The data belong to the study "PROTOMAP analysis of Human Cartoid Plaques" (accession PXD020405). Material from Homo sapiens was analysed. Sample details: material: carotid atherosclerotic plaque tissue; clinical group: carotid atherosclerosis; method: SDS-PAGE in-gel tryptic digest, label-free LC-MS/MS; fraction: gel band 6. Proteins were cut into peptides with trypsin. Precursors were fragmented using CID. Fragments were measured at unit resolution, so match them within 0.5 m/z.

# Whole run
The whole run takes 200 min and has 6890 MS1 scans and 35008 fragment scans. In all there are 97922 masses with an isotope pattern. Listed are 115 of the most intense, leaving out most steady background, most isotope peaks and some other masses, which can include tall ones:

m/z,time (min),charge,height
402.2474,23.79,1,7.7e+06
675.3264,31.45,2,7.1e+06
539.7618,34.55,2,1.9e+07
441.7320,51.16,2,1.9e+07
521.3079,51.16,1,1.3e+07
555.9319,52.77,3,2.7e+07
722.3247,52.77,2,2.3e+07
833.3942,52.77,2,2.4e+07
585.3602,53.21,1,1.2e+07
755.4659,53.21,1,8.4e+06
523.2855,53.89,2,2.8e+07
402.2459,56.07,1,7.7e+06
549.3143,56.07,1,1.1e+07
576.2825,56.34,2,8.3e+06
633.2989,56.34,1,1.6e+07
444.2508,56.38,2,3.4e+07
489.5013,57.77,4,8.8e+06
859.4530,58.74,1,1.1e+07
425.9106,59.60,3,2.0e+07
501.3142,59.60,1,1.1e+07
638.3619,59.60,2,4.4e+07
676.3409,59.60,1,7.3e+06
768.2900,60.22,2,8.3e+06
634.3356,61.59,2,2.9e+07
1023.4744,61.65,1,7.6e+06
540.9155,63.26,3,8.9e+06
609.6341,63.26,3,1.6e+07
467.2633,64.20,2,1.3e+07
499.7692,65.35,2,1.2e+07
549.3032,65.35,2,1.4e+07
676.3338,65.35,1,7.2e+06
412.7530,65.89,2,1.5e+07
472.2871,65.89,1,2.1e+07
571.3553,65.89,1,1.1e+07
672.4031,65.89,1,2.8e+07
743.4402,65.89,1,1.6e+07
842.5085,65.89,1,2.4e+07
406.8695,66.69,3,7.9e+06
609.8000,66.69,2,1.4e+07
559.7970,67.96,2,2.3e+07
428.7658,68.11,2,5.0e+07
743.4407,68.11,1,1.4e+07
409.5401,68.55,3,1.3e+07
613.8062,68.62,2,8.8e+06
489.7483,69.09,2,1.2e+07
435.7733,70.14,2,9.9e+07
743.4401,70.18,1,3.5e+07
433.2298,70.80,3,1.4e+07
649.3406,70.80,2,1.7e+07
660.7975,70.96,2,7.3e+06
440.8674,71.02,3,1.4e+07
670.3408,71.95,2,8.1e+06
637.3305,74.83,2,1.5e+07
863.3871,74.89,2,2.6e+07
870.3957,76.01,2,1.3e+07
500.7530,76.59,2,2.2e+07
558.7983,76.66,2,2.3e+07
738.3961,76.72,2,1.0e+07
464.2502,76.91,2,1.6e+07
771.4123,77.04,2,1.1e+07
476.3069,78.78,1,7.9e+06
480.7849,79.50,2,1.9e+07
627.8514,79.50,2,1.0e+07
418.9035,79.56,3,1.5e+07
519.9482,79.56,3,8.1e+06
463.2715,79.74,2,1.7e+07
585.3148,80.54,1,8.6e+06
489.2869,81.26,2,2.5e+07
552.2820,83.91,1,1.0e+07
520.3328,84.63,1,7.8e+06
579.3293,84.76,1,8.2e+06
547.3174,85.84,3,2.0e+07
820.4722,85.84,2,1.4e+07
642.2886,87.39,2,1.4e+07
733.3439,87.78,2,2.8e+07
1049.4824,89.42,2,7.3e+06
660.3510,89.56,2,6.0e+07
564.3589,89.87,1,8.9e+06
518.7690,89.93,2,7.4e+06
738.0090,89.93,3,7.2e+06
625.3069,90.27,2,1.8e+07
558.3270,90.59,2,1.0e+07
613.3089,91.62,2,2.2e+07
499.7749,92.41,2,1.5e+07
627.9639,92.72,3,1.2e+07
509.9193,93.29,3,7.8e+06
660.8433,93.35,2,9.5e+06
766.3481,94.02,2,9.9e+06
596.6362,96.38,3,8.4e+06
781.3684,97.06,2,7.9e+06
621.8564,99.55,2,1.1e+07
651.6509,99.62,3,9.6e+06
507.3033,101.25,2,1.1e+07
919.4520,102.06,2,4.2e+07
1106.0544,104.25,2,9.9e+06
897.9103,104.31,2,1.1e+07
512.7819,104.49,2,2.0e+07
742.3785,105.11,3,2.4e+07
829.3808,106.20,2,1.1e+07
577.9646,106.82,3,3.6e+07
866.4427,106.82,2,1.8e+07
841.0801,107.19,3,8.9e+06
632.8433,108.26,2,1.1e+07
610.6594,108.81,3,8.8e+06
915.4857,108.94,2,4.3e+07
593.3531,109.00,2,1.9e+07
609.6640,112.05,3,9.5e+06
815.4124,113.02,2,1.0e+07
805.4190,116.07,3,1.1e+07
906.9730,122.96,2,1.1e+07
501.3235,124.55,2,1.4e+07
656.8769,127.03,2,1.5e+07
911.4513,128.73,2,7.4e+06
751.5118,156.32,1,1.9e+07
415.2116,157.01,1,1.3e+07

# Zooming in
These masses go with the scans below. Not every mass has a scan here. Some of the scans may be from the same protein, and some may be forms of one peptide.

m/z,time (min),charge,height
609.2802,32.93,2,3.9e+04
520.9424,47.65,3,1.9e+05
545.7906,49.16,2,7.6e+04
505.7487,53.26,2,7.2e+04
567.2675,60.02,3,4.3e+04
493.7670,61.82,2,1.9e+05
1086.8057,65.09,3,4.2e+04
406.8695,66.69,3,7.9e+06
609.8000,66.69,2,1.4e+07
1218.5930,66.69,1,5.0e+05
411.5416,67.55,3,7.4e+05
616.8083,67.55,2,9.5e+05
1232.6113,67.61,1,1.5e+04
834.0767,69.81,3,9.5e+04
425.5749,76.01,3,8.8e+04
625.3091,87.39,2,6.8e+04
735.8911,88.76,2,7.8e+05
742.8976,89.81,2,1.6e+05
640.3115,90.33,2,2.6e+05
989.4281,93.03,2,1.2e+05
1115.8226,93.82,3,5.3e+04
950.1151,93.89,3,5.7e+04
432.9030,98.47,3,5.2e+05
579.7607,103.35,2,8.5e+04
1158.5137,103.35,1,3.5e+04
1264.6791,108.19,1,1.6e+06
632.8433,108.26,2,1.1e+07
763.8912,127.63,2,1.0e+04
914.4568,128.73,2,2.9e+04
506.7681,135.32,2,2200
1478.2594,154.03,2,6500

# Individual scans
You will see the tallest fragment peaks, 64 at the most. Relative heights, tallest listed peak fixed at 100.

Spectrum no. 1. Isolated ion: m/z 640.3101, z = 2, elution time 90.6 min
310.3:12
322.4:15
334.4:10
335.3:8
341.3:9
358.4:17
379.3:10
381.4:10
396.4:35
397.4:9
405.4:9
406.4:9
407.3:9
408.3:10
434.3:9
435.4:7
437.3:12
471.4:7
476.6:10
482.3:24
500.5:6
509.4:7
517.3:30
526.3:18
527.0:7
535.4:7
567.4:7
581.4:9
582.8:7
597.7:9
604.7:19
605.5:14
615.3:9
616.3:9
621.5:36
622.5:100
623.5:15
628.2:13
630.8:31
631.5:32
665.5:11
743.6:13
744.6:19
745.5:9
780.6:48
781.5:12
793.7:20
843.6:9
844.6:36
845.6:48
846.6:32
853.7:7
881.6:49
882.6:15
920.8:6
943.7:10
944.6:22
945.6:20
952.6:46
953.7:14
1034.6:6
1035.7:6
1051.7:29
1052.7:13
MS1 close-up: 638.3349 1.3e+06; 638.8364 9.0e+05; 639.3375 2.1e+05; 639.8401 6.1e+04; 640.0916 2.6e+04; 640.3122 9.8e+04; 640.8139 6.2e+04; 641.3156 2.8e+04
Interpreted peaks: 322.4 [y2 +FR], 437.3 [y3 +D], 665.5 [y5 +DL], 780.6 [y6 +D], 881.6 [y7 +T], 952.6 [y8 +A], 1051.7 [y9 +V], 500.5 [b5], 843.6 [b8 +DDL], 1034.6 [y9-NH3], 310.3 [b3-H2O], 381.4 [b4-H2O], 631.5 [precursor-H2O 2+], 781.5 [y6 isotope], 882.6 [y7 isotope], 953.7 [y8 isotope], 1052.7 [y9 isotope]
Best hit: EVVATDDLDFR [99%]
From: Adipocyte enhancer-binding protein 1 (AEBP1, Q8IUX7)

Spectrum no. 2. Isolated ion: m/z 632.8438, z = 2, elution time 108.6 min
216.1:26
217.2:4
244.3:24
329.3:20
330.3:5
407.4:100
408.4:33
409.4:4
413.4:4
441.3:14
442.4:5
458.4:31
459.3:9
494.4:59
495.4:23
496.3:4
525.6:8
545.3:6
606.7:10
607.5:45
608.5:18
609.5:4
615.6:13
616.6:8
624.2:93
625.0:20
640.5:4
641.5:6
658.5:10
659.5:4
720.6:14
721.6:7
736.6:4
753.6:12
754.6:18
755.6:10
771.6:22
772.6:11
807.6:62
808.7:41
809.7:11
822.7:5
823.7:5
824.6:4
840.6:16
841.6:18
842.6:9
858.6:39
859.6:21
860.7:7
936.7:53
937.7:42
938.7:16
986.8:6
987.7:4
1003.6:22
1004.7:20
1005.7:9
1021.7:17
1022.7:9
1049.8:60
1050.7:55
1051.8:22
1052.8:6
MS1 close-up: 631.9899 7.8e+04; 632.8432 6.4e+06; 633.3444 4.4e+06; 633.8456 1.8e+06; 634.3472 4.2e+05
Interpreted peaks: 244.3 [y2 +PK], 407.4 [y3 +Y], 494.4 [y4 +S], 607.5 [y5 +L], 720.6 [y6 +I], 807.6 [y7 +S], 936.7 [y8 +E], 1049.8 [y9 +L], 525.6 [y9 2+], 216.1 [b2 +TN], 329.3 [b3 +L], 458.4 [b4 +E], 545.3 [b5 +S], 658.5 [b6 +I], 771.6 [b7 +L], 858.6 [b8 +S], 1021.7 [b9 +Y], 441.3 [b4-NH3], 640.5 [b6-H2O], 641.5 [b6-NH3], 753.6 [b7-H2O], 754.6 [b7-NH3], 840.6 [b8-H2O], 841.6 [b8-NH3], 1003.6 [b9-H2O], 624.2 [precursor-H2O 2+], 408.4 [y3 isotope], 442.4 [b4-NH3 isotope], 459.3 [b4 isotope], 495.4 [y4 isotope], 608.5 [y5 isotope], 659.5 [b6 isotope], 721.6 [y6 isotope], 755.6 [b7-NH3 isotope], 772.6 [b7 isotope], 808.7 [y7 isotope], 842.6 [b8-NH3 isotope], 859.6 [b8 isotope], 1022.7 [b9 isotope]
Best hit: TNLESILSYPK [99%]
From: Plasma protease C1 inhibitor (SERPING1, P05155)

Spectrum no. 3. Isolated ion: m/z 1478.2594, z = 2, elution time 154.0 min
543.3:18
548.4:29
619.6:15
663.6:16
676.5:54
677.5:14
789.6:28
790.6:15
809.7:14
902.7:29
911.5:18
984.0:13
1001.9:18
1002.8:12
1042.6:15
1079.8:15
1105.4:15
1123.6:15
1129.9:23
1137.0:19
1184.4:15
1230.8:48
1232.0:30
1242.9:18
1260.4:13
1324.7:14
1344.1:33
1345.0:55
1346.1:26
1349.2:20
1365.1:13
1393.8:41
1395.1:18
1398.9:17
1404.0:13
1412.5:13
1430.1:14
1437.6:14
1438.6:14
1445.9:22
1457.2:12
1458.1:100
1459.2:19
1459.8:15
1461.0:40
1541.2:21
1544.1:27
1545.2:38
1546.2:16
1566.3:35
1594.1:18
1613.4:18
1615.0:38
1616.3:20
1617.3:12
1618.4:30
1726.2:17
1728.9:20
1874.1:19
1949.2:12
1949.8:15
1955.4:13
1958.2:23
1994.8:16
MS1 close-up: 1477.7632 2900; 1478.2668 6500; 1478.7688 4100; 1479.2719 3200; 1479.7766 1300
Interpreted peaks: 548.4 [y5], 619.6 [y6 +A], 676.5 [y7 +G], 789.6 [y8 +L], 902.7 [y9 +L], 1129.9 [y11 +QV], 1230.8 [y12 +T], 1344.1 [y13 +L], 1544.1 [y15 +SL], 1615.0 [y16 +A], 663.6 [b6], 1123.6 [b10-H2O], 1324.7 [b12-NH3], 677.5 [y7 isotope], 790.6 [y8 isotope], 1232.0 [y12 isotope]
Best hit: VETN[+0.9840]M[+15.9949]AFSPFSIASLLTQVLLGAGENTK [55%] / VETN[+0.9840]MAFSP[+15.9949]FSIASLLTQVLLGAGENTK [10%] / other [35%]
From: Plasma protease C1 inhibitor (SERPING1, P05155), if the peptide is right

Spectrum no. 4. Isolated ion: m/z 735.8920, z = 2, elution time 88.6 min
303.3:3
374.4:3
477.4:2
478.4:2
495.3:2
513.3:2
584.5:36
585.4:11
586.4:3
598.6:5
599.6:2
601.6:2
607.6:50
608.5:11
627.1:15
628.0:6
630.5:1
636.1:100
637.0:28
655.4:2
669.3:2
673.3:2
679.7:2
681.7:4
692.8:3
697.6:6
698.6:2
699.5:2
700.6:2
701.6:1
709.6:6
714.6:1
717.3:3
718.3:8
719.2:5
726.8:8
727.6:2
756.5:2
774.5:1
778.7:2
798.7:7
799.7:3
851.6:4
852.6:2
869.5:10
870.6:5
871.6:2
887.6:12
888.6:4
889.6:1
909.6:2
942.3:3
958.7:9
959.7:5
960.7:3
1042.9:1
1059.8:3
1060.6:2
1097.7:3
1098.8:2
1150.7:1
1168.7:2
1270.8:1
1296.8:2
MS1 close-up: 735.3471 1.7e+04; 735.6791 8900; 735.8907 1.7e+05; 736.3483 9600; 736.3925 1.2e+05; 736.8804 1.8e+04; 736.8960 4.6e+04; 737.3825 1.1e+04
Interpreted peaks: 303.3 [y2 +QR], 374.4 [y3 +A], 584.5 [y5 +PL], 697.6 [y6 +L], 798.7 [y7 +T], 958.7 [y8 +C[+57.0215]], 1059.8 [y9 +T], 607.6 [y11 2+ +PG], 636.1 [y12 2+ +G], 513.3 [b6], 774.5 [b8 +C[+57.0215]T], 887.6 [b9 +L], 1097.7 [b11 +PL], 1168.7 [b12 +A], 1296.8 [b13 +Q], 627.1 [y12-H2O 2+], 655.4 [b7-H2O], 869.5 [b9-H2O], 726.8 [precursor-H2O 2+], 585.4 [y5 isotope], 698.6 [y6 isotope], 799.7 [y7 isotope], 888.6 [b9 isotope], 959.7 [y8 isotope], 1060.6 [y9 isotope]
Best hit: SLGPGTC[+57.0215]TLPLAQR [99%]
From: Latent-transforming growth factor beta-binding protein 2 (LTBP2, Q14767)

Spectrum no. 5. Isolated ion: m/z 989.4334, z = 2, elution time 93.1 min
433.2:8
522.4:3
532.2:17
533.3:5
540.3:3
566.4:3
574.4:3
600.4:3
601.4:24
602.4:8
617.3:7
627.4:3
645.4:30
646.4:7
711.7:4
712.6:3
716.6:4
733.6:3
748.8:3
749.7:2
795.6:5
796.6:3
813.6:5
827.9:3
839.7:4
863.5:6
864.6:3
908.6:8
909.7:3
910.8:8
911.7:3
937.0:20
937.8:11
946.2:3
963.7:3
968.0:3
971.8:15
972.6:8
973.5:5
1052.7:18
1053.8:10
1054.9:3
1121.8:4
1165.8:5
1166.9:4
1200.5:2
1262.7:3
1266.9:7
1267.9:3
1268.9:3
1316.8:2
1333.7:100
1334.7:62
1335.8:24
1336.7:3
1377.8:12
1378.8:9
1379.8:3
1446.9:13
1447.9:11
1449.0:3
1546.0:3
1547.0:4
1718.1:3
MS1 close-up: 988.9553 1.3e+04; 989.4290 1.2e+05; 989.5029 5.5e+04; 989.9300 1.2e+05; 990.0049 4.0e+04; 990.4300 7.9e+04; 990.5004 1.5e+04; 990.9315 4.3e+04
Interpreted peaks: 601.4 [y5], 716.6 [y6 +D], 863.5 [y7 +F], 1333.7 [y11], 1446.9 [y12 +I], 1546.0 [y13 +V], 433.2 [b3 +C[+71.0371]EE], 532.2 [b4 +V], 645.4 [b5 +I], 1262.7 [b10], 1377.8 [b11 +D], 627.4 [b5-H2O], 617.3 [a5], 533.3 [b4 isotope], 602.4 [y5 isotope], 646.4 [b5 isotope], 864.6 [y7 isotope], 1334.7 [y11 isotope], 1378.8 [b11 isotope], 1447.9 [y12 isotope]
Best hit: C[+71.0371]EEVIPDEEFDPQNSR [35%] / other [65%]
From: Latent-transforming growth factor beta-binding protein 2 (LTBP2, Q14767), if the peptide is right

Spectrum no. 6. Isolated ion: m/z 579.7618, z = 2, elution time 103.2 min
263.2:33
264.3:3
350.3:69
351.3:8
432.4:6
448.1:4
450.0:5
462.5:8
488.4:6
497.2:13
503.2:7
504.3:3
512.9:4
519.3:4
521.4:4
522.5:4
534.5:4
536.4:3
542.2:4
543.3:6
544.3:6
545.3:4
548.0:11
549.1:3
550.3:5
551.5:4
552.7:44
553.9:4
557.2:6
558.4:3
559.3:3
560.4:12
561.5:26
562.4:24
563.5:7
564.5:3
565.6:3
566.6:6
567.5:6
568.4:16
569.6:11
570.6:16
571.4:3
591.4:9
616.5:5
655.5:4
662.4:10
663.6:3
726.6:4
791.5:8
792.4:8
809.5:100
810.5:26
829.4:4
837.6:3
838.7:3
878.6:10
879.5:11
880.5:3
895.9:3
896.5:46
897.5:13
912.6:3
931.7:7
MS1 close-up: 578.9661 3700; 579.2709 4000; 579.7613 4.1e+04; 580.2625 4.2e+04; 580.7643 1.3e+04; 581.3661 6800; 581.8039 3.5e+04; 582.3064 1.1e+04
Interpreted peaks: 263.2 [y2 +PF], 350.3 [y3 +S], 497.2 [y4 +F], 568.4 [y5 +A], 829.4 [y7 +NM[+15.9949]], 591.4 [b5], 662.4 [b6 +A], 809.5 [b7 +F], 896.5 [b8 +S], 550.3 [y5-H2O], 791.5 [b7-H2O], 792.4 [b7-NH3], 878.6 [b8-H2O], 879.5 [b8-NH3], 351.3 [y3 isotope], 663.6 [b6 isotope], 810.5 [b7 isotope], 880.5 [b8-NH3 isotope], 897.5 [b8 isotope]
Best hit: VETNM[+15.9949]AFSPF [99%]
From: Plasma protease C1 inhibitor (SERPING1, P05155)

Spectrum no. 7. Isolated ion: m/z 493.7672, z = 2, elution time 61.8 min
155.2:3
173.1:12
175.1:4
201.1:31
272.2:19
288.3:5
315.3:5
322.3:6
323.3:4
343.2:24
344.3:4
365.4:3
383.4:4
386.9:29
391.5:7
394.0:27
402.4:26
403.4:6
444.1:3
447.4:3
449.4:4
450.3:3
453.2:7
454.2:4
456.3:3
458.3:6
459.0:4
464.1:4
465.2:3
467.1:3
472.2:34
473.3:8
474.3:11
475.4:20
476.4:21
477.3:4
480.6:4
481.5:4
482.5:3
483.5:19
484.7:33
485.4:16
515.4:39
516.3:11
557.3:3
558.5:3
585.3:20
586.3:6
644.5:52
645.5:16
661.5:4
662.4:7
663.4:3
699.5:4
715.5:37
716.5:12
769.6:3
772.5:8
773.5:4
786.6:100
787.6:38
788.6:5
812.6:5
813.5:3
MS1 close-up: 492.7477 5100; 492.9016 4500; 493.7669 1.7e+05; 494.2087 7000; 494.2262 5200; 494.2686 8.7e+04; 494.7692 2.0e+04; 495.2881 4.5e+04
Interpreted peaks: 175.1 [y1 +R], 288.3 [y2 +L], 402.4 [y4 +GG], 515.4 [y5 +L], 644.5 [y6 +Q[+0.9840]], 715.5 [y7 +A], 458.3 [y9 2+ +AE], 272.2 [b3 +AAE], 343.2 [b4 +A], 472.2 [b5 +Q[+0.9840]], 585.3 [b6 +L], 699.5 [b8 +GG], 812.6 [b9 +L], 315.3 [a4], 557.3 [a6], 484.7 [precursor-H2O 2+], 403.4 [y4 isotope], 473.3 [b5 isotope], 516.3 [y5 isotope], 586.3 [b6 isotope], 645.5 [y6 isotope], 716.5 [y7 isotope], 813.5 [b9 isotope]
Best hit: AAEAQ[+0.9840]LGGLR [75%] / AEAAQ[+0.9840]LGGLR [25%]
From: Rootletin (CROCC, Q5TZA2), if the peptide is right

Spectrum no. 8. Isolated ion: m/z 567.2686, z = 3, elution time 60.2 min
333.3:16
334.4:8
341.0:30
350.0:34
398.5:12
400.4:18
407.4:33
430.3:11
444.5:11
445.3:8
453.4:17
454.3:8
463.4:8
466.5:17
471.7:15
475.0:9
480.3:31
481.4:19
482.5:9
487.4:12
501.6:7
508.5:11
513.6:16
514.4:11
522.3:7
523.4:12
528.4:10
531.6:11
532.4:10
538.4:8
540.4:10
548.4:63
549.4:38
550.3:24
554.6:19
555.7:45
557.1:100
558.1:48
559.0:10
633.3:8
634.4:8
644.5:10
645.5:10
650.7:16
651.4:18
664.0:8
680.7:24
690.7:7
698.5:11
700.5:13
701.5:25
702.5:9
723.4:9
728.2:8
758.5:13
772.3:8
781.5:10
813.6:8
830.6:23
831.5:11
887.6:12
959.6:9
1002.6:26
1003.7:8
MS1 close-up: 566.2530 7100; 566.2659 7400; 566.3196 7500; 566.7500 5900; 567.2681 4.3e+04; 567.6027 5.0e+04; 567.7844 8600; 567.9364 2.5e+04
Interpreted peaks: 400.4 [y4], 487.4 [y5 +S], 698.5 [y7 +PN], 350.0 [y7 2+], 813.6 [y8 +D], 407.4 [y8 2+], 528.4 [y10 2+ +IE], 645.5 [b6], 758.5 [b7 +I], 887.6 [b8 +E], 444.5 [b8 2+], 1002.6 [b9 +D], 501.6 [b9 2+], 664.0 [y13-H2O 2+], 540.4 [b5-H2O], 690.7 [b13-H2O 2+], 1003.7 [b9 isotope]
Best hit: LNQSDSIEDPNSPAGR [90%]
From: Protein Hook homolog 3 (HOOK3, Q86VS8)

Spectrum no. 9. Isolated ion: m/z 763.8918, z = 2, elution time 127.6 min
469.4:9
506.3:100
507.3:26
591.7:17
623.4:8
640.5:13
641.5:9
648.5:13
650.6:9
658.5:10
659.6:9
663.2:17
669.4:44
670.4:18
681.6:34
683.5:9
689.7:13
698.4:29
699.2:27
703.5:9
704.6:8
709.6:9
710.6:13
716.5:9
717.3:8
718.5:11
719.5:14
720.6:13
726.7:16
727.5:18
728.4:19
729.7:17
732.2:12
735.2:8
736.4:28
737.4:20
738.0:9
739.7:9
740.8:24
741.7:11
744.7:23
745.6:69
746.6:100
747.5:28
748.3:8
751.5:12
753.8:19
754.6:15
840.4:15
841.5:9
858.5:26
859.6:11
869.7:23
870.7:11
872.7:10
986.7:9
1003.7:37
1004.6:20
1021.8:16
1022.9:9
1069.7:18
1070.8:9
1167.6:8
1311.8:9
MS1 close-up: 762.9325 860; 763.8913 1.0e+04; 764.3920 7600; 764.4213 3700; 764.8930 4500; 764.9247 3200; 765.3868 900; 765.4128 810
Against scan 2, this peptide measures about 262.10 Da heavier. The peaks in common include scan 2's b6 and b8. Moved by the same mass: scan 2's y2 to 506.3 (y4 here), y3 to 669.4 (y5 here), y7 to 1069.7 (y9 here), y9 to 1311.8 (y11 here).
Interpreted peaks: 506.3 [y4], 669.4 [y5 +Y], 1069.7 [y9], 1311.8 [y11 +LE], 658.5 [b6], 858.5 [b8 +LS], 681.6 [b12 2+], 640.5 [b6-H2O], 507.3 [y4 isotope], 670.4 [y5 isotope], 859.6 [b8 isotope], 1070.8 [y9 isotope]
Best hit: TNLESILSYPKDF [99%]
From: Plasma protease C1 inhibitor (SERPING1, P05155)

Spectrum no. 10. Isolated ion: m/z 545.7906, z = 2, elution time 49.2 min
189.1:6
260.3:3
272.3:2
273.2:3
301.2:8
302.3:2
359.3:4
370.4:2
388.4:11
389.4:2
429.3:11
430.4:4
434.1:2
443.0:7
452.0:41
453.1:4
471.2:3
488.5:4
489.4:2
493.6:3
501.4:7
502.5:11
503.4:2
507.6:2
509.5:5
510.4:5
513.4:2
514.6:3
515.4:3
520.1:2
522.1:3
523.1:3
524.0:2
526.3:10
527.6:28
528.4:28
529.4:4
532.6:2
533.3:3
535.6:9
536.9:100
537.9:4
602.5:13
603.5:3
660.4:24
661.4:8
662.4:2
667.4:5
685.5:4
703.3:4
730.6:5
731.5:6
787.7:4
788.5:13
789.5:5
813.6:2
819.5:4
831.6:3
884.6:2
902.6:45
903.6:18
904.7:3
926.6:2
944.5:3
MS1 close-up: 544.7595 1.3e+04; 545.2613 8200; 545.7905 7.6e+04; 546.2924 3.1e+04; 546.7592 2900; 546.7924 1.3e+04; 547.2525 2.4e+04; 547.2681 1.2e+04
Interpreted peaks: 260.3 [y2 +LK], 388.4 [y3 +Q], 501.4 [y4 +I], 602.5 [y5 +T], 902.6 [y8 +N[+0.9840]GQ], 452.0 [y8 2+], 502.5 [y9 2+ +T], 189.1 [b2 +ST], 703.3 [b7], 831.6 [b8 +Q], 944.5 [b9 +L], 370.4 [y3-H2O], 884.6 [y8-H2O], 471.2 [b5-H2O], 685.5 [b7-H2O], 926.6 [b9-H2O], 536.9 [precursor-H2O 2+], 389.4 [y3 isotope], 603.5 [y5 isotope], 903.6 [y8 isotope]
Best hit: STN[+0.9840]GQTIQLK [60%] / STNGQ[+0.9840]TIQLK [40%]
From: Osteomodulin (OMD, Q99983)

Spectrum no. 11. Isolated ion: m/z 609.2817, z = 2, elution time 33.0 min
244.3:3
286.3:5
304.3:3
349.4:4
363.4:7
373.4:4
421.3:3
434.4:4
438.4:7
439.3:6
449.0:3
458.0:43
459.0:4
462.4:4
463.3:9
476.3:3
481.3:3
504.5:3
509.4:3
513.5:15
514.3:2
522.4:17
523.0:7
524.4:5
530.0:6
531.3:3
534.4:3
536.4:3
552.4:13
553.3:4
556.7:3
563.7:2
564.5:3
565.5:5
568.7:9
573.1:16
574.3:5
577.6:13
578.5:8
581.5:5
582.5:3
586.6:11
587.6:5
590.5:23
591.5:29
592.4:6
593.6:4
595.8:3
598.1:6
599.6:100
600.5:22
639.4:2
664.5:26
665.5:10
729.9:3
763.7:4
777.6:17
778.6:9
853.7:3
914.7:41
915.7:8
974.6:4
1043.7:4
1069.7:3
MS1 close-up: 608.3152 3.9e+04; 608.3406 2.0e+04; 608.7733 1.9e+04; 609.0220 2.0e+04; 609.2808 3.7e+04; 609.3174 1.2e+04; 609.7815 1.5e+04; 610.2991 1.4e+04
Interpreted peaks: 244.3 [y2 +PK], 914.7 [y8], 458.0 [y8 2+], 522.4 [y9 2+ +E], 304.3 [b3 +SSE], 974.6 [b9], 513.5 [y9-H2O 2+], 915.7 [y8 isotope]
Best hit: SSEPTEDVEPK [90%]
From: Trans-Golgi network integral membrane protein 2 (TGOLN2, O43493)

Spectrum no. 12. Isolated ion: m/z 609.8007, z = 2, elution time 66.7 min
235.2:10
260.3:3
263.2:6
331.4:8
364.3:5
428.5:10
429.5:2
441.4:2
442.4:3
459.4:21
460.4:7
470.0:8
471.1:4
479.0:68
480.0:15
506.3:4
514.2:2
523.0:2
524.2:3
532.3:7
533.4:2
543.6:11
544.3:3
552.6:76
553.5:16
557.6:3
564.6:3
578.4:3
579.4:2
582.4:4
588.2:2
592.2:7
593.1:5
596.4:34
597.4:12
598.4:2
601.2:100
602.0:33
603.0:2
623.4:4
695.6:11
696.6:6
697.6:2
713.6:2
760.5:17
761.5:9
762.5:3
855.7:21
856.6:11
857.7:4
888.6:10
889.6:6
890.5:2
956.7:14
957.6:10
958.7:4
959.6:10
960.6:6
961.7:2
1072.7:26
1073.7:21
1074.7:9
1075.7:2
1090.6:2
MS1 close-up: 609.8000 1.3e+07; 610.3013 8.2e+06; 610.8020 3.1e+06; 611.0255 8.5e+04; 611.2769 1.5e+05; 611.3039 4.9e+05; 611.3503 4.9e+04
Interpreted peaks: 260.3 [y2 +LK], 331.4 [y3 +A], 459.4 [y4 +Q], 596.4 [y5 +H], 695.6 [y6 +V], 855.7 [y7 +C[+57.0215]], 428.5 [y7 2+], 956.7 [y8 +T], 479.0 [y8 2+], 552.6 [y9 2+ +F], 263.2 [b2 +DF], 364.3 [b3 +T], 524.2 [b4 +C[+57.0215]], 623.4 [b5 +V], 760.5 [b6 +H], 888.6 [b7 +Q], 959.6 [b8 +A], 1072.7 [b9 +L], 441.4 [y4-H2O], 442.4 [y4-NH3], 470.0 [y8-H2O 2+], 543.6 [y9-H2O 2+], 506.3 [b4-H2O], 235.2 [a2], 601.2 [precursor-H2O 2+], 460.4 [y4 isotope], 597.4 [y5 isotope], 696.6 [y6 isotope], 761.5 [b6 isotope], 856.6 [y7 isotope], 889.6 [b7 isotope], 957.6 [y8 isotope], 960.6 [b8 isotope], 1073.7 [b9 isotope]
Best hit: DFTC[+57.0215]VHQALK [99%]
From: Plasma protease C1 inhibitor (SERPING1, P05155)

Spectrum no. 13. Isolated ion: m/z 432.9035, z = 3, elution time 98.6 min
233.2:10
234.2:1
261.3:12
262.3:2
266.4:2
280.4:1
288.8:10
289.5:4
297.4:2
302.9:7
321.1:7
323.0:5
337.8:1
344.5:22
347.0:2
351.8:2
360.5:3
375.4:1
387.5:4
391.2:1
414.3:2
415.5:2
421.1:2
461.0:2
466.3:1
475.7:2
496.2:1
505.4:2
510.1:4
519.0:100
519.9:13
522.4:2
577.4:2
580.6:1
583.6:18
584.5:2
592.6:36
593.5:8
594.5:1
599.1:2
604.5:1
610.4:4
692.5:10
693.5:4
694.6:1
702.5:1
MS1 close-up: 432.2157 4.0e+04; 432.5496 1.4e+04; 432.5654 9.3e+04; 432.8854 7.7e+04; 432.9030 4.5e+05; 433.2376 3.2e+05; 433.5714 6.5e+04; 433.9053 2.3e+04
Interpreted peaks: none
Best hit: KEQHVAEQISK [85%] / other [15%]
From: 1-phosphatidylinositol 4,5-bisphosphate phosphodiesterase beta-2 (PLCB2, Q00722)

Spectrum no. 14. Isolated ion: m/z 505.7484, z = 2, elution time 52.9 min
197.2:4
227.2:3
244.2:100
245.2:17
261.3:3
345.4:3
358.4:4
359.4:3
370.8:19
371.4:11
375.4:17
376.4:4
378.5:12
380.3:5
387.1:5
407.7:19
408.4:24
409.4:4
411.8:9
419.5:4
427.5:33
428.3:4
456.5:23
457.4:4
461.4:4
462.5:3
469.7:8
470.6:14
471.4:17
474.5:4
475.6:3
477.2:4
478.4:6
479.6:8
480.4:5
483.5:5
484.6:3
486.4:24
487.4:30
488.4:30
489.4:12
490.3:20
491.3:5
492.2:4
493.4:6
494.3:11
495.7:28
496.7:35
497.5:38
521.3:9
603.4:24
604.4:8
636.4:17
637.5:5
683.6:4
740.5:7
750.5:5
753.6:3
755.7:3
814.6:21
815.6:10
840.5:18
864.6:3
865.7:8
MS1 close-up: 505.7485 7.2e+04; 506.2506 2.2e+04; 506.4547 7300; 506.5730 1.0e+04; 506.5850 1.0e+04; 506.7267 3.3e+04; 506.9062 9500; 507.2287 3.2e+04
Interpreted peaks: 408.4 [y3 +FNK], 521.3 [y4 +I], 636.4 [y5 +D], 375.4 [b3 +LM[+15.9949]N], 490.3 [b4 +D], 603.4 [b5 +I], 864.6 [b7 +FN], 358.4 [b3-NH3], 496.7 [precursor-H2O 2+], 376.4 [b3 isotope], 409.4 [y3 isotope], 491.3 [b4 isotope], 604.4 [b5 isotope], 637.5 [y5 isotope]
Best hit: LM[+15.9949]NDIFNK [60%] / other [40%]
From: Coatomer subunit beta (COPB1, P53618), if the peptide is right

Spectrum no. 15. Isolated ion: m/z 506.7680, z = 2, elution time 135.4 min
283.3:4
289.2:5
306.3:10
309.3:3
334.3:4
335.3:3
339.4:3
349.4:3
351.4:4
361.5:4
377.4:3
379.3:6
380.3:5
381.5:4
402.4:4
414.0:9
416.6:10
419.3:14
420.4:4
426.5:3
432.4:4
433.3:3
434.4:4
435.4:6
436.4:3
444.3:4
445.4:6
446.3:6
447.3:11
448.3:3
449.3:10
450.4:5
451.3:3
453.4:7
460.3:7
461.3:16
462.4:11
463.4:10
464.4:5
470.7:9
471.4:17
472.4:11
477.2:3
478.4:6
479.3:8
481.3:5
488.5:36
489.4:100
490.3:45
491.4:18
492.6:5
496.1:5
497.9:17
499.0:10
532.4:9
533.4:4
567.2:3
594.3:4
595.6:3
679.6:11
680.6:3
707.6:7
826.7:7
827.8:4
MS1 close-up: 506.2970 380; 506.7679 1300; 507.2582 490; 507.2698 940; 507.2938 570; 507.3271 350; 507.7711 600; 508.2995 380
Interpreted peaks: 419.3 [y3 +LMR], 532.4 [y4 +L], 679.6 [y5 +F], 826.7 [y6 +F], 414.0 [y6 2+], 449.3 [y7 2+ +A], 334.3 [b3 +N[+0.9840]AF], 481.3 [b4 +F], 594.3 [b5 +L], 707.6 [b6 +L], 289.2 [y2-NH3], 402.4 [y3-NH3], 306.3 [y2 or a3], 497.9 [precursor-H2O 2+], 420.4 [y3 isotope], 533.4 [y4 isotope], 680.6 [y5 isotope], 827.8 [y6 isotope]
Best hit: N[+0.9840]AFFLLMR [98%]
From: Choline transporter-like protein 2 (SLC44A2, Q8IWA5)

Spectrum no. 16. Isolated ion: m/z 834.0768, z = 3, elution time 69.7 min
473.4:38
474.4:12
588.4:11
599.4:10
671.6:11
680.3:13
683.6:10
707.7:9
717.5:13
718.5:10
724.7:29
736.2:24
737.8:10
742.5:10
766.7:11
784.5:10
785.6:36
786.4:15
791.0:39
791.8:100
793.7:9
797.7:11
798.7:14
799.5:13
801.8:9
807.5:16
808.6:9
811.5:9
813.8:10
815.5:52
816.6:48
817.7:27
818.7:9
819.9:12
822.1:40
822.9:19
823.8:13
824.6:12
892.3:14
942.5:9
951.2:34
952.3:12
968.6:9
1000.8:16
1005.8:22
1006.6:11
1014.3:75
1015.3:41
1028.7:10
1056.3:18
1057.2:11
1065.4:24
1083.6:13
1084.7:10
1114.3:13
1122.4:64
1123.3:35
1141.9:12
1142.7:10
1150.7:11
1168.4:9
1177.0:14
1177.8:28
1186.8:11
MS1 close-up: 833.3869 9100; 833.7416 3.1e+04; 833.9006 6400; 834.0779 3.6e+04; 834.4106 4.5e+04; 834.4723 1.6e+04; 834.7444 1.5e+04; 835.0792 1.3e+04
Interpreted peaks: 473.4 [y5], 588.4 [y6 +D], 717.5 [y7 +E], 968.6 [y9 +NH], 1083.6 [y10 +D], 951.2 [y17 2+], 1122.4 [y20 2+ +DQV], 791.0 [y21 3+ +K], 599.4 [b5], 1028.7 [b9], 766.7 [b13 2+], 1014.3 [b17 2+], 1177.0 [b21 2+ or y21-H2O 2+], 474.4 [y5 isotope], 1084.7 [y10 isotope]
Best hit: KKDQVTAQEIFQDNHEDGPTAK picked at isotope +1 [60%] / KKDQVTAQEIFQ[+0.9840]DNHEDGPTAK [15%] / KKDQVTAQ[+0.9840]EIFQDNHEDGPTAK [5%] / KKDQVTAQEIFQDN[+0.9840]HEDGPTAK [5%] / other [15%]
From: X-ray repair cross-complementing protein 5 (XRCC5, P13010)

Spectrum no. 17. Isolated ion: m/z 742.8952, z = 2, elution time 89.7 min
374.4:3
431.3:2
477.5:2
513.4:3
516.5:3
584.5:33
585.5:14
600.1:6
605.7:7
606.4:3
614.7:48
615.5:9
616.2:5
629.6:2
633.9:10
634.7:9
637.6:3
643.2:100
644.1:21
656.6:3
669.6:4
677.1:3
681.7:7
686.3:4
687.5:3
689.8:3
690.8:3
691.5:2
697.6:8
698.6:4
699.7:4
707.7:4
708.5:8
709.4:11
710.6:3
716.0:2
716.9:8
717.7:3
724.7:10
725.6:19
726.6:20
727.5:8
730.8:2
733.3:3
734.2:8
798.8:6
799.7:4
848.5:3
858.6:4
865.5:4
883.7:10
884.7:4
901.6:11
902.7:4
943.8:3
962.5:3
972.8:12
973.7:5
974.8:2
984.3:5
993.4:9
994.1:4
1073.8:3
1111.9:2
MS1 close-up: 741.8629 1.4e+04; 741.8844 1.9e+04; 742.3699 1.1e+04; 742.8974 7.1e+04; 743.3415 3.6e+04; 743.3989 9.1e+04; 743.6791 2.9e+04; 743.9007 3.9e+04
Compared with scan 4, the neutral mass is about 14.01 Da heavier. Recurring here: that scan's b6, y3, y5 and y6. Moved by the same mass, divided by the ion's charge: scan 4's b9 to 901.6, b11 to 1111.9, y8 to 972.8, y9 to 1073.8, y11 2+ to 614.7.
Interpreted peaks: 374.4 [y3 +AQR], 584.5 [y5 +PL], 697.6 [y6 +L], 972.8 [y8 +C[+71.0371]T], 1073.8 [y9 +T], 614.7 [y11 2+ +PG], 643.2 [y12 2+ +G], 513.4 [b6], 901.6 [b9 +C[+71.0371]TL], 1111.9 [b11 +PL], 669.6 [b7-H2O], 883.7 [b9-H2O], 734.2 [precursor-H2O 2+], 585.5 [y5 isotope], 698.6 [y6 isotope], 884.7 [b9-H2O isotope], 902.7 [b9 isotope], 973.7 [y8 isotope]
Best hit: SLGPGTC[+71.0371]TLPLAQR [90%]
From: Latent-transforming growth factor beta-binding protein 2 (LTBP2, Q14767)

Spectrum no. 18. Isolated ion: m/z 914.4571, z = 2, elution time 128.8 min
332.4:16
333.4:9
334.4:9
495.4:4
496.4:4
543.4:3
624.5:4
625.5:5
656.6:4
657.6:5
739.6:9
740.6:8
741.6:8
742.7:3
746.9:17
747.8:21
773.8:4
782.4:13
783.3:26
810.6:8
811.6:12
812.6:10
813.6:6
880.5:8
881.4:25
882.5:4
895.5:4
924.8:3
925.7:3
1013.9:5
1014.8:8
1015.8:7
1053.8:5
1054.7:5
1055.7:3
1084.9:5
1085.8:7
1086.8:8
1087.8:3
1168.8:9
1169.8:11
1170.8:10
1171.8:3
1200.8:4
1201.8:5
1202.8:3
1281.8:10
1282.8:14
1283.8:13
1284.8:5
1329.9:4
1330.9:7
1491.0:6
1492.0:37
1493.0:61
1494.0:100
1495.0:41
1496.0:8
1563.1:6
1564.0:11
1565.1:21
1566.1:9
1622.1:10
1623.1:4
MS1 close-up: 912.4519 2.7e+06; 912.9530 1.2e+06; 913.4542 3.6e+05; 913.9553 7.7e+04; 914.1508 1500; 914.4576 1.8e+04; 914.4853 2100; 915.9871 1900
Interpreted peaks: 496.4 [y4], 1201.8 [b10], 1202.8 [b10 isotope]
Best hit: KLQKQDC[+57.0215]SVNMTTFK [90%]
From: Intermembrane lipid transfer protein VPS13A (VPS13A, Q96RL7)

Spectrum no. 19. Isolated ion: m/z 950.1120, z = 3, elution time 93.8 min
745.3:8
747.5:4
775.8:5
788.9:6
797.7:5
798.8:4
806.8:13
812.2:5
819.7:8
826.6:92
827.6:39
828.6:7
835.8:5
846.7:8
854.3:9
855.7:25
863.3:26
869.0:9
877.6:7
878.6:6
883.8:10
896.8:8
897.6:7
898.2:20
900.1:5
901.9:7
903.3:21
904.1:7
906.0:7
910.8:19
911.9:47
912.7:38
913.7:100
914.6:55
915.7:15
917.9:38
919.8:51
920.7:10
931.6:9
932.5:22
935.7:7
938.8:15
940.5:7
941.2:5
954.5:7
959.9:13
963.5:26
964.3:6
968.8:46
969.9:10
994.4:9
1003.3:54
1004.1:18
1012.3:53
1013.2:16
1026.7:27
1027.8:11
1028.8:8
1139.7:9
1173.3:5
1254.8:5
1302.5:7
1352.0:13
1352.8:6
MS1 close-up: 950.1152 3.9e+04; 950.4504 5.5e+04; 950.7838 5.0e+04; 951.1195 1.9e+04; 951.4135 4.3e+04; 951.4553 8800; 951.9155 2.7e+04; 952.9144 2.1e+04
Interpreted peaks: 826.6 [y7], 913.7 [y8 +S], 1026.7 [y9 +I], 1139.7 [y10 +L], 1254.8 [y11 +D], 747.5 [b13 2+], 855.7 [b15 2+ +TD], 911.9 [b16 2+ +L], 968.8 [b17 2+ +I], 1012.3 [b18 2+ +S], 1173.3 [b21 2+ +PPQ], 1352.0 [b24 2+ +EEV], 806.8 [b15-H3PO4 2+], 863.3 [b16-H3PO4 2+], 919.8 [b17-H3PO4 2+], 1003.3 [b18-H2O 2+], 917.9 [precursor-H3PO4 3+], 827.6 [y7 isotope], 914.6 [y8 isotope], 1027.8 [y9 isotope]
Best hit: LS[+79.9663]PHAFKTESGEETDLISPPQEEVK [80%] / other [20%]
From: Trans-Golgi network integral membrane protein 2 (TGOLN2, O43493), if the peptide is right

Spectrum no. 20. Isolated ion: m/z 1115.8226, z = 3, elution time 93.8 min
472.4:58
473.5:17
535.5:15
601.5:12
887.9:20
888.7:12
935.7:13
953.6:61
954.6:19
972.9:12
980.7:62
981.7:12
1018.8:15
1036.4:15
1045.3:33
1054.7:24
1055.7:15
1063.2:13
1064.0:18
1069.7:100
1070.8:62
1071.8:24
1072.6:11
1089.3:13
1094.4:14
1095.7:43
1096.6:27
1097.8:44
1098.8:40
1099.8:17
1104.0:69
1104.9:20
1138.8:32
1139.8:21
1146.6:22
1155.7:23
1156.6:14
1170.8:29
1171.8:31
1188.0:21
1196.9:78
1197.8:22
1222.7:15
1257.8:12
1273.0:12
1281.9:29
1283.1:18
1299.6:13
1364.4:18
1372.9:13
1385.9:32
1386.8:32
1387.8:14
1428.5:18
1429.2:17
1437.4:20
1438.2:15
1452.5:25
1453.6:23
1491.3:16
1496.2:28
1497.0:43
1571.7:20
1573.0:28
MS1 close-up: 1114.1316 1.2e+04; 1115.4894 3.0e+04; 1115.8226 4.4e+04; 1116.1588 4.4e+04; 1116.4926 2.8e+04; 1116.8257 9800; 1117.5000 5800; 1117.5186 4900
Interpreted peaks: 472.4 [y4], 601.5 [y5 +E], 1069.7 [y9], 535.5 [y9 2+], 1170.8 [y10 +T], 1045.3 [y18 2+], 1146.6 [y20 2+ +TT], 1196.9 [y21 2+ +T], 1496.2 [y27 2+], 953.6 [b10], 1054.7 [b11 +T], 1155.7 [b12 +T], 1385.9 [b14 +TE], 1571.7 [b16 +GE], 1364.4 [b26-H2O 2+], 473.5 [y4 isotope], 1055.7 [b11 isotope], 1070.8 [y9 isotope], 1156.6 [b12 isotope], 1386.8 [b14 isotope]
Best hit: GPAESPDEGITTTEGEGEC[+57.0215]EQ[+0.9840]TPEELEPVEK [95%]
From: Microtubule-associated protein 1B (MAP1B, P46821)

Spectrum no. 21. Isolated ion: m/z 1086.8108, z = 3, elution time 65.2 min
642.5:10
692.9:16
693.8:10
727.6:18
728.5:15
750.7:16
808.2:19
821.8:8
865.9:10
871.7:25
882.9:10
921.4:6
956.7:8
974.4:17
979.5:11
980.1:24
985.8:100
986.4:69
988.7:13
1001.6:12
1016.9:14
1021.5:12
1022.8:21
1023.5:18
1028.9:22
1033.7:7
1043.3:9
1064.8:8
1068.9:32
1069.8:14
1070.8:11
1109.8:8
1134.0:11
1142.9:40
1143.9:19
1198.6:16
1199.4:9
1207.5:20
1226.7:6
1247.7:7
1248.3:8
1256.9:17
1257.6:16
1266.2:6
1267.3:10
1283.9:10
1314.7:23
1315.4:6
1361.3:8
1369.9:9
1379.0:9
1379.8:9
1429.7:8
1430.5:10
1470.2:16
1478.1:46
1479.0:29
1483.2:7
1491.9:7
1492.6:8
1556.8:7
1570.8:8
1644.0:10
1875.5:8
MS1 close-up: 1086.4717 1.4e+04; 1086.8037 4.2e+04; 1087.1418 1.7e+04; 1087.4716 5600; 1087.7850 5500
Interpreted peaks: 727.6 [y6], 871.7 [y8 +GS], 1226.7 [y11 +PEE], 1283.9 [y12 +G], 642.5 [y12 2+], 692.9 [y13 2+ +T], 750.7 [y14 2+ +D], 808.2 [y15 2+ +D], 1142.9 [y21 2+], 1207.5 [y22 2+ +E], 1256.9 [y23 2+ +V], 1379.0 [y25 2+ +ED], 1478.1 [y27 2+ +PT], 985.8 [y27 3+], 1028.9 [y28 3+ +E], 974.4 [b9], 1644.0 [b15], 1266.2 [b24 2+], 1491.9 [b28 2+], 1247.7 [y23-H2O 2+], 1369.9 [y25-H2O 2+]
Best hit: SSEPTEDVEPKEAEDDDTGPEEGSPPKEEK picked at isotope +1 [99%]
From: Trans-Golgi network integral membrane protein 2 (TGOLN2, O43493)

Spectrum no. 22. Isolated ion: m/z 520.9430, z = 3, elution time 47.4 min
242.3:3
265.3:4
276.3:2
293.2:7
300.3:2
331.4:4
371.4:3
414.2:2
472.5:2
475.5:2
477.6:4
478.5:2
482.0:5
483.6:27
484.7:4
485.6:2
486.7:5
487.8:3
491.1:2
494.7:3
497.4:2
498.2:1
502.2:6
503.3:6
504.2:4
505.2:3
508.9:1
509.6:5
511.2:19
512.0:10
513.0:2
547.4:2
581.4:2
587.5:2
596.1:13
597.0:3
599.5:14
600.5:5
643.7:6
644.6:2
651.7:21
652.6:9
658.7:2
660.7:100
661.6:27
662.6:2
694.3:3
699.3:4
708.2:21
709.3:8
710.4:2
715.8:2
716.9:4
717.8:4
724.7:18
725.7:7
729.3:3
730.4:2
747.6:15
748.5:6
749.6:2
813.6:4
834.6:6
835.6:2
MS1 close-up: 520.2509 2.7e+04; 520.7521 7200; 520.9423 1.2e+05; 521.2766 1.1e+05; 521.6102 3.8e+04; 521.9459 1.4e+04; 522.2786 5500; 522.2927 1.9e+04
Interpreted peaks: 599.5 [y5], 596.1 [y9 2+], 660.7 [y10 2+ +E], 724.7 [y11 2+ +K], 483.6 [y11 3+], 242.3 [b2 +LK], 834.6 [b6], 708.2 [b11 2+], 651.7 [y10-H2O 2+], 600.5 [y5 isotope], 835.6 [b6 isotope]
Best hit: LKEC[+57.0215]C[+71.0371]EKPLLEK [75%] / other [25%]
From: Albumin (ALB, P02768), if the peptide is right

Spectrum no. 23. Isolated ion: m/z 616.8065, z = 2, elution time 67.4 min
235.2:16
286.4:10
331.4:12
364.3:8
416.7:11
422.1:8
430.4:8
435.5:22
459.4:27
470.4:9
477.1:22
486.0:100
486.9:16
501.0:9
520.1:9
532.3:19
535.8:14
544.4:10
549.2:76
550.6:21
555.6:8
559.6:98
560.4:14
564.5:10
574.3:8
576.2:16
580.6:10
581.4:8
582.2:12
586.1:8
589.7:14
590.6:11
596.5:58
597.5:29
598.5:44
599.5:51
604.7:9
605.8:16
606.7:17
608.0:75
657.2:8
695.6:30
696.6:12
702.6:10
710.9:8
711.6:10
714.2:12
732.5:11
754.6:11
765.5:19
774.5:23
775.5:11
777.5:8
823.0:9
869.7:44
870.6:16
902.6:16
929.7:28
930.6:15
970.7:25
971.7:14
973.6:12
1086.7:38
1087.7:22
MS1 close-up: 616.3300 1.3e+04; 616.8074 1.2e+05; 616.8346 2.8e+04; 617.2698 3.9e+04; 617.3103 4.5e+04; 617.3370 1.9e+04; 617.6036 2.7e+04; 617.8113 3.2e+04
Against scan 12, the neutral mass is about 14.01 Da heavier. Shared peaks include that scan's b3, y3, y4, y5 and y6. Moved by the same mass: that scan's b6 to 774.5, b7 to 902.6, b8 to 973.6, b9 to 1086.7, y7 to 869.7.
Interpreted peaks: 331.4 [y3 +ALK], 459.4 [y4 +Q], 596.5 [y5 +H], 695.6 [y6 +V], 869.7 [y7 +C[+71.0371]], 435.5 [y7 2+], 970.7 [y8 +T], 486.0 [y8 2+], 559.6 [y9 2+ +F], 364.3 [b3 +DFT], 774.5 [b6 +C[+71.0371]VH], 902.6 [b7 +Q], 973.6 [b8 +A], 1086.7 [b9 +L], 235.2 [a2], 608.0 [precursor-H2O 2+], 597.5 [y5 isotope], 696.6 [y6 isotope], 775.5 [b6 isotope], 870.6 [y7 isotope], 971.7 [y8 isotope], 1087.7 [b9 isotope]
Best hit: DFTC[+71.0371]VHQALK [90%]
From: Plasma protease C1 inhibitor (SERPING1, P05155)

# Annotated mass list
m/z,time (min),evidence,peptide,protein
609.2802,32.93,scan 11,SSEPTEDVEPK,TGOLN2
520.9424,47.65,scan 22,LKEC[+57.0215]C[+71.0371]EKPLLEK (uncertain),"ALB, if the peptide is right"
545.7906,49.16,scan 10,STN[+0.9840]GQTIQLK (site uncertain),OMD
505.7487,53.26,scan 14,LM[+15.9949]NDIFNK (uncertain),"COPB1, if the peptide is right"
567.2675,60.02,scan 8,LNQSDSIEDPNSPAGR,HOOK3
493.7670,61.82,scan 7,AAEAQ[+0.9840]LGGLR (uncertain),"CROCC, if the peptide is right"
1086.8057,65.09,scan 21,SSEPTEDVEPKEAEDDDTGPEEGSPPKEEK picked at isotope +1,TGOLN2
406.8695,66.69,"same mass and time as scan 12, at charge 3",DFTC[+57.0215]VHQALK,SERPING1
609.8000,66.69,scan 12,DFTC[+57.0215]VHQALK,SERPING1
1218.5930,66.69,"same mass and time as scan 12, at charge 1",DFTC[+57.0215]VHQALK,SERPING1
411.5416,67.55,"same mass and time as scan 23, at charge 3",DFTC[+71.0371]VHQALK,SERPING1
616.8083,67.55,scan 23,DFTC[+71.0371]VHQALK,SERPING1
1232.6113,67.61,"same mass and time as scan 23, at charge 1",DFTC[+71.0371]VHQALK,SERPING1
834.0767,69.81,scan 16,KKDQVTAQEIFQDNHEDGPTAK picked at isotope +1 (modification uncertain),XRCC5
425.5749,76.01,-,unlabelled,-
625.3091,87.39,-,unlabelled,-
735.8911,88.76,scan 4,SLGPGTC[+57.0215]TLPLAQR,LTBP2
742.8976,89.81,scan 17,SLGPGTC[+71.0371]TLPLAQR,LTBP2
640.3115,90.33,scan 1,EVVATDDLDFR,AEBP1
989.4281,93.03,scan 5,C[+71.0371]EEVIPDEEFDPQNSR (only a guess),"LTBP2, if the peptide is right"
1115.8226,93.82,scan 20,GPAESPDEGITTTEGEGEC[+57.0215]EQ[+0.9840]TPEELEPVEK,MAP1B
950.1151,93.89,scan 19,LS[+79.9663]PHAFKTESGEETDLISPPQEEVK (uncertain),"TGOLN2, if the peptide is right"
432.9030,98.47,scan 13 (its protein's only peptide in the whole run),KEQHVAEQISK,PLCB2 (rests on one peptide)
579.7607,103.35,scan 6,VETNM[+15.9949]AFSPF,SERPING1
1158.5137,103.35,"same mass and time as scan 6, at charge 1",VETNM[+15.9949]AFSPF,SERPING1
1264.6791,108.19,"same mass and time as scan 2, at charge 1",TNLESILSYPK,SERPING1
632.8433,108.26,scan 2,TNLESILSYPK,SERPING1
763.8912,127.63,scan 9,TNLESILSYPKDF,SERPING1
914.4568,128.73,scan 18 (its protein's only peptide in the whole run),KLQKQDC[+57.0215]SVNMTTFK,VPS13A (rests on one peptide)
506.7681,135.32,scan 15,N[+0.9840]AFFLLMR,SLC44A2
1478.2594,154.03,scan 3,VETN[+0.9840]M[+15.9949]AFSPFSIASLLTQVLLGAGENTK (uncertain),"SERPING1, if the peptide is right"

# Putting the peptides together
- Scans 2, 6, 9, 12 and 23: 4 peptides of Plasma protease C1 inhibitor (SERPING1, P05155). These scans cover residues 163-172 and 191-211 of its 500 residues. Scan 3 may belong here too.
- Scans 11 and 21: 2 peptides of Trans-Golgi network integral membrane protein 2 (TGOLN2, O43493). These scans cover residues 314-343 of its 437 residues. Scan 19 may belong here too.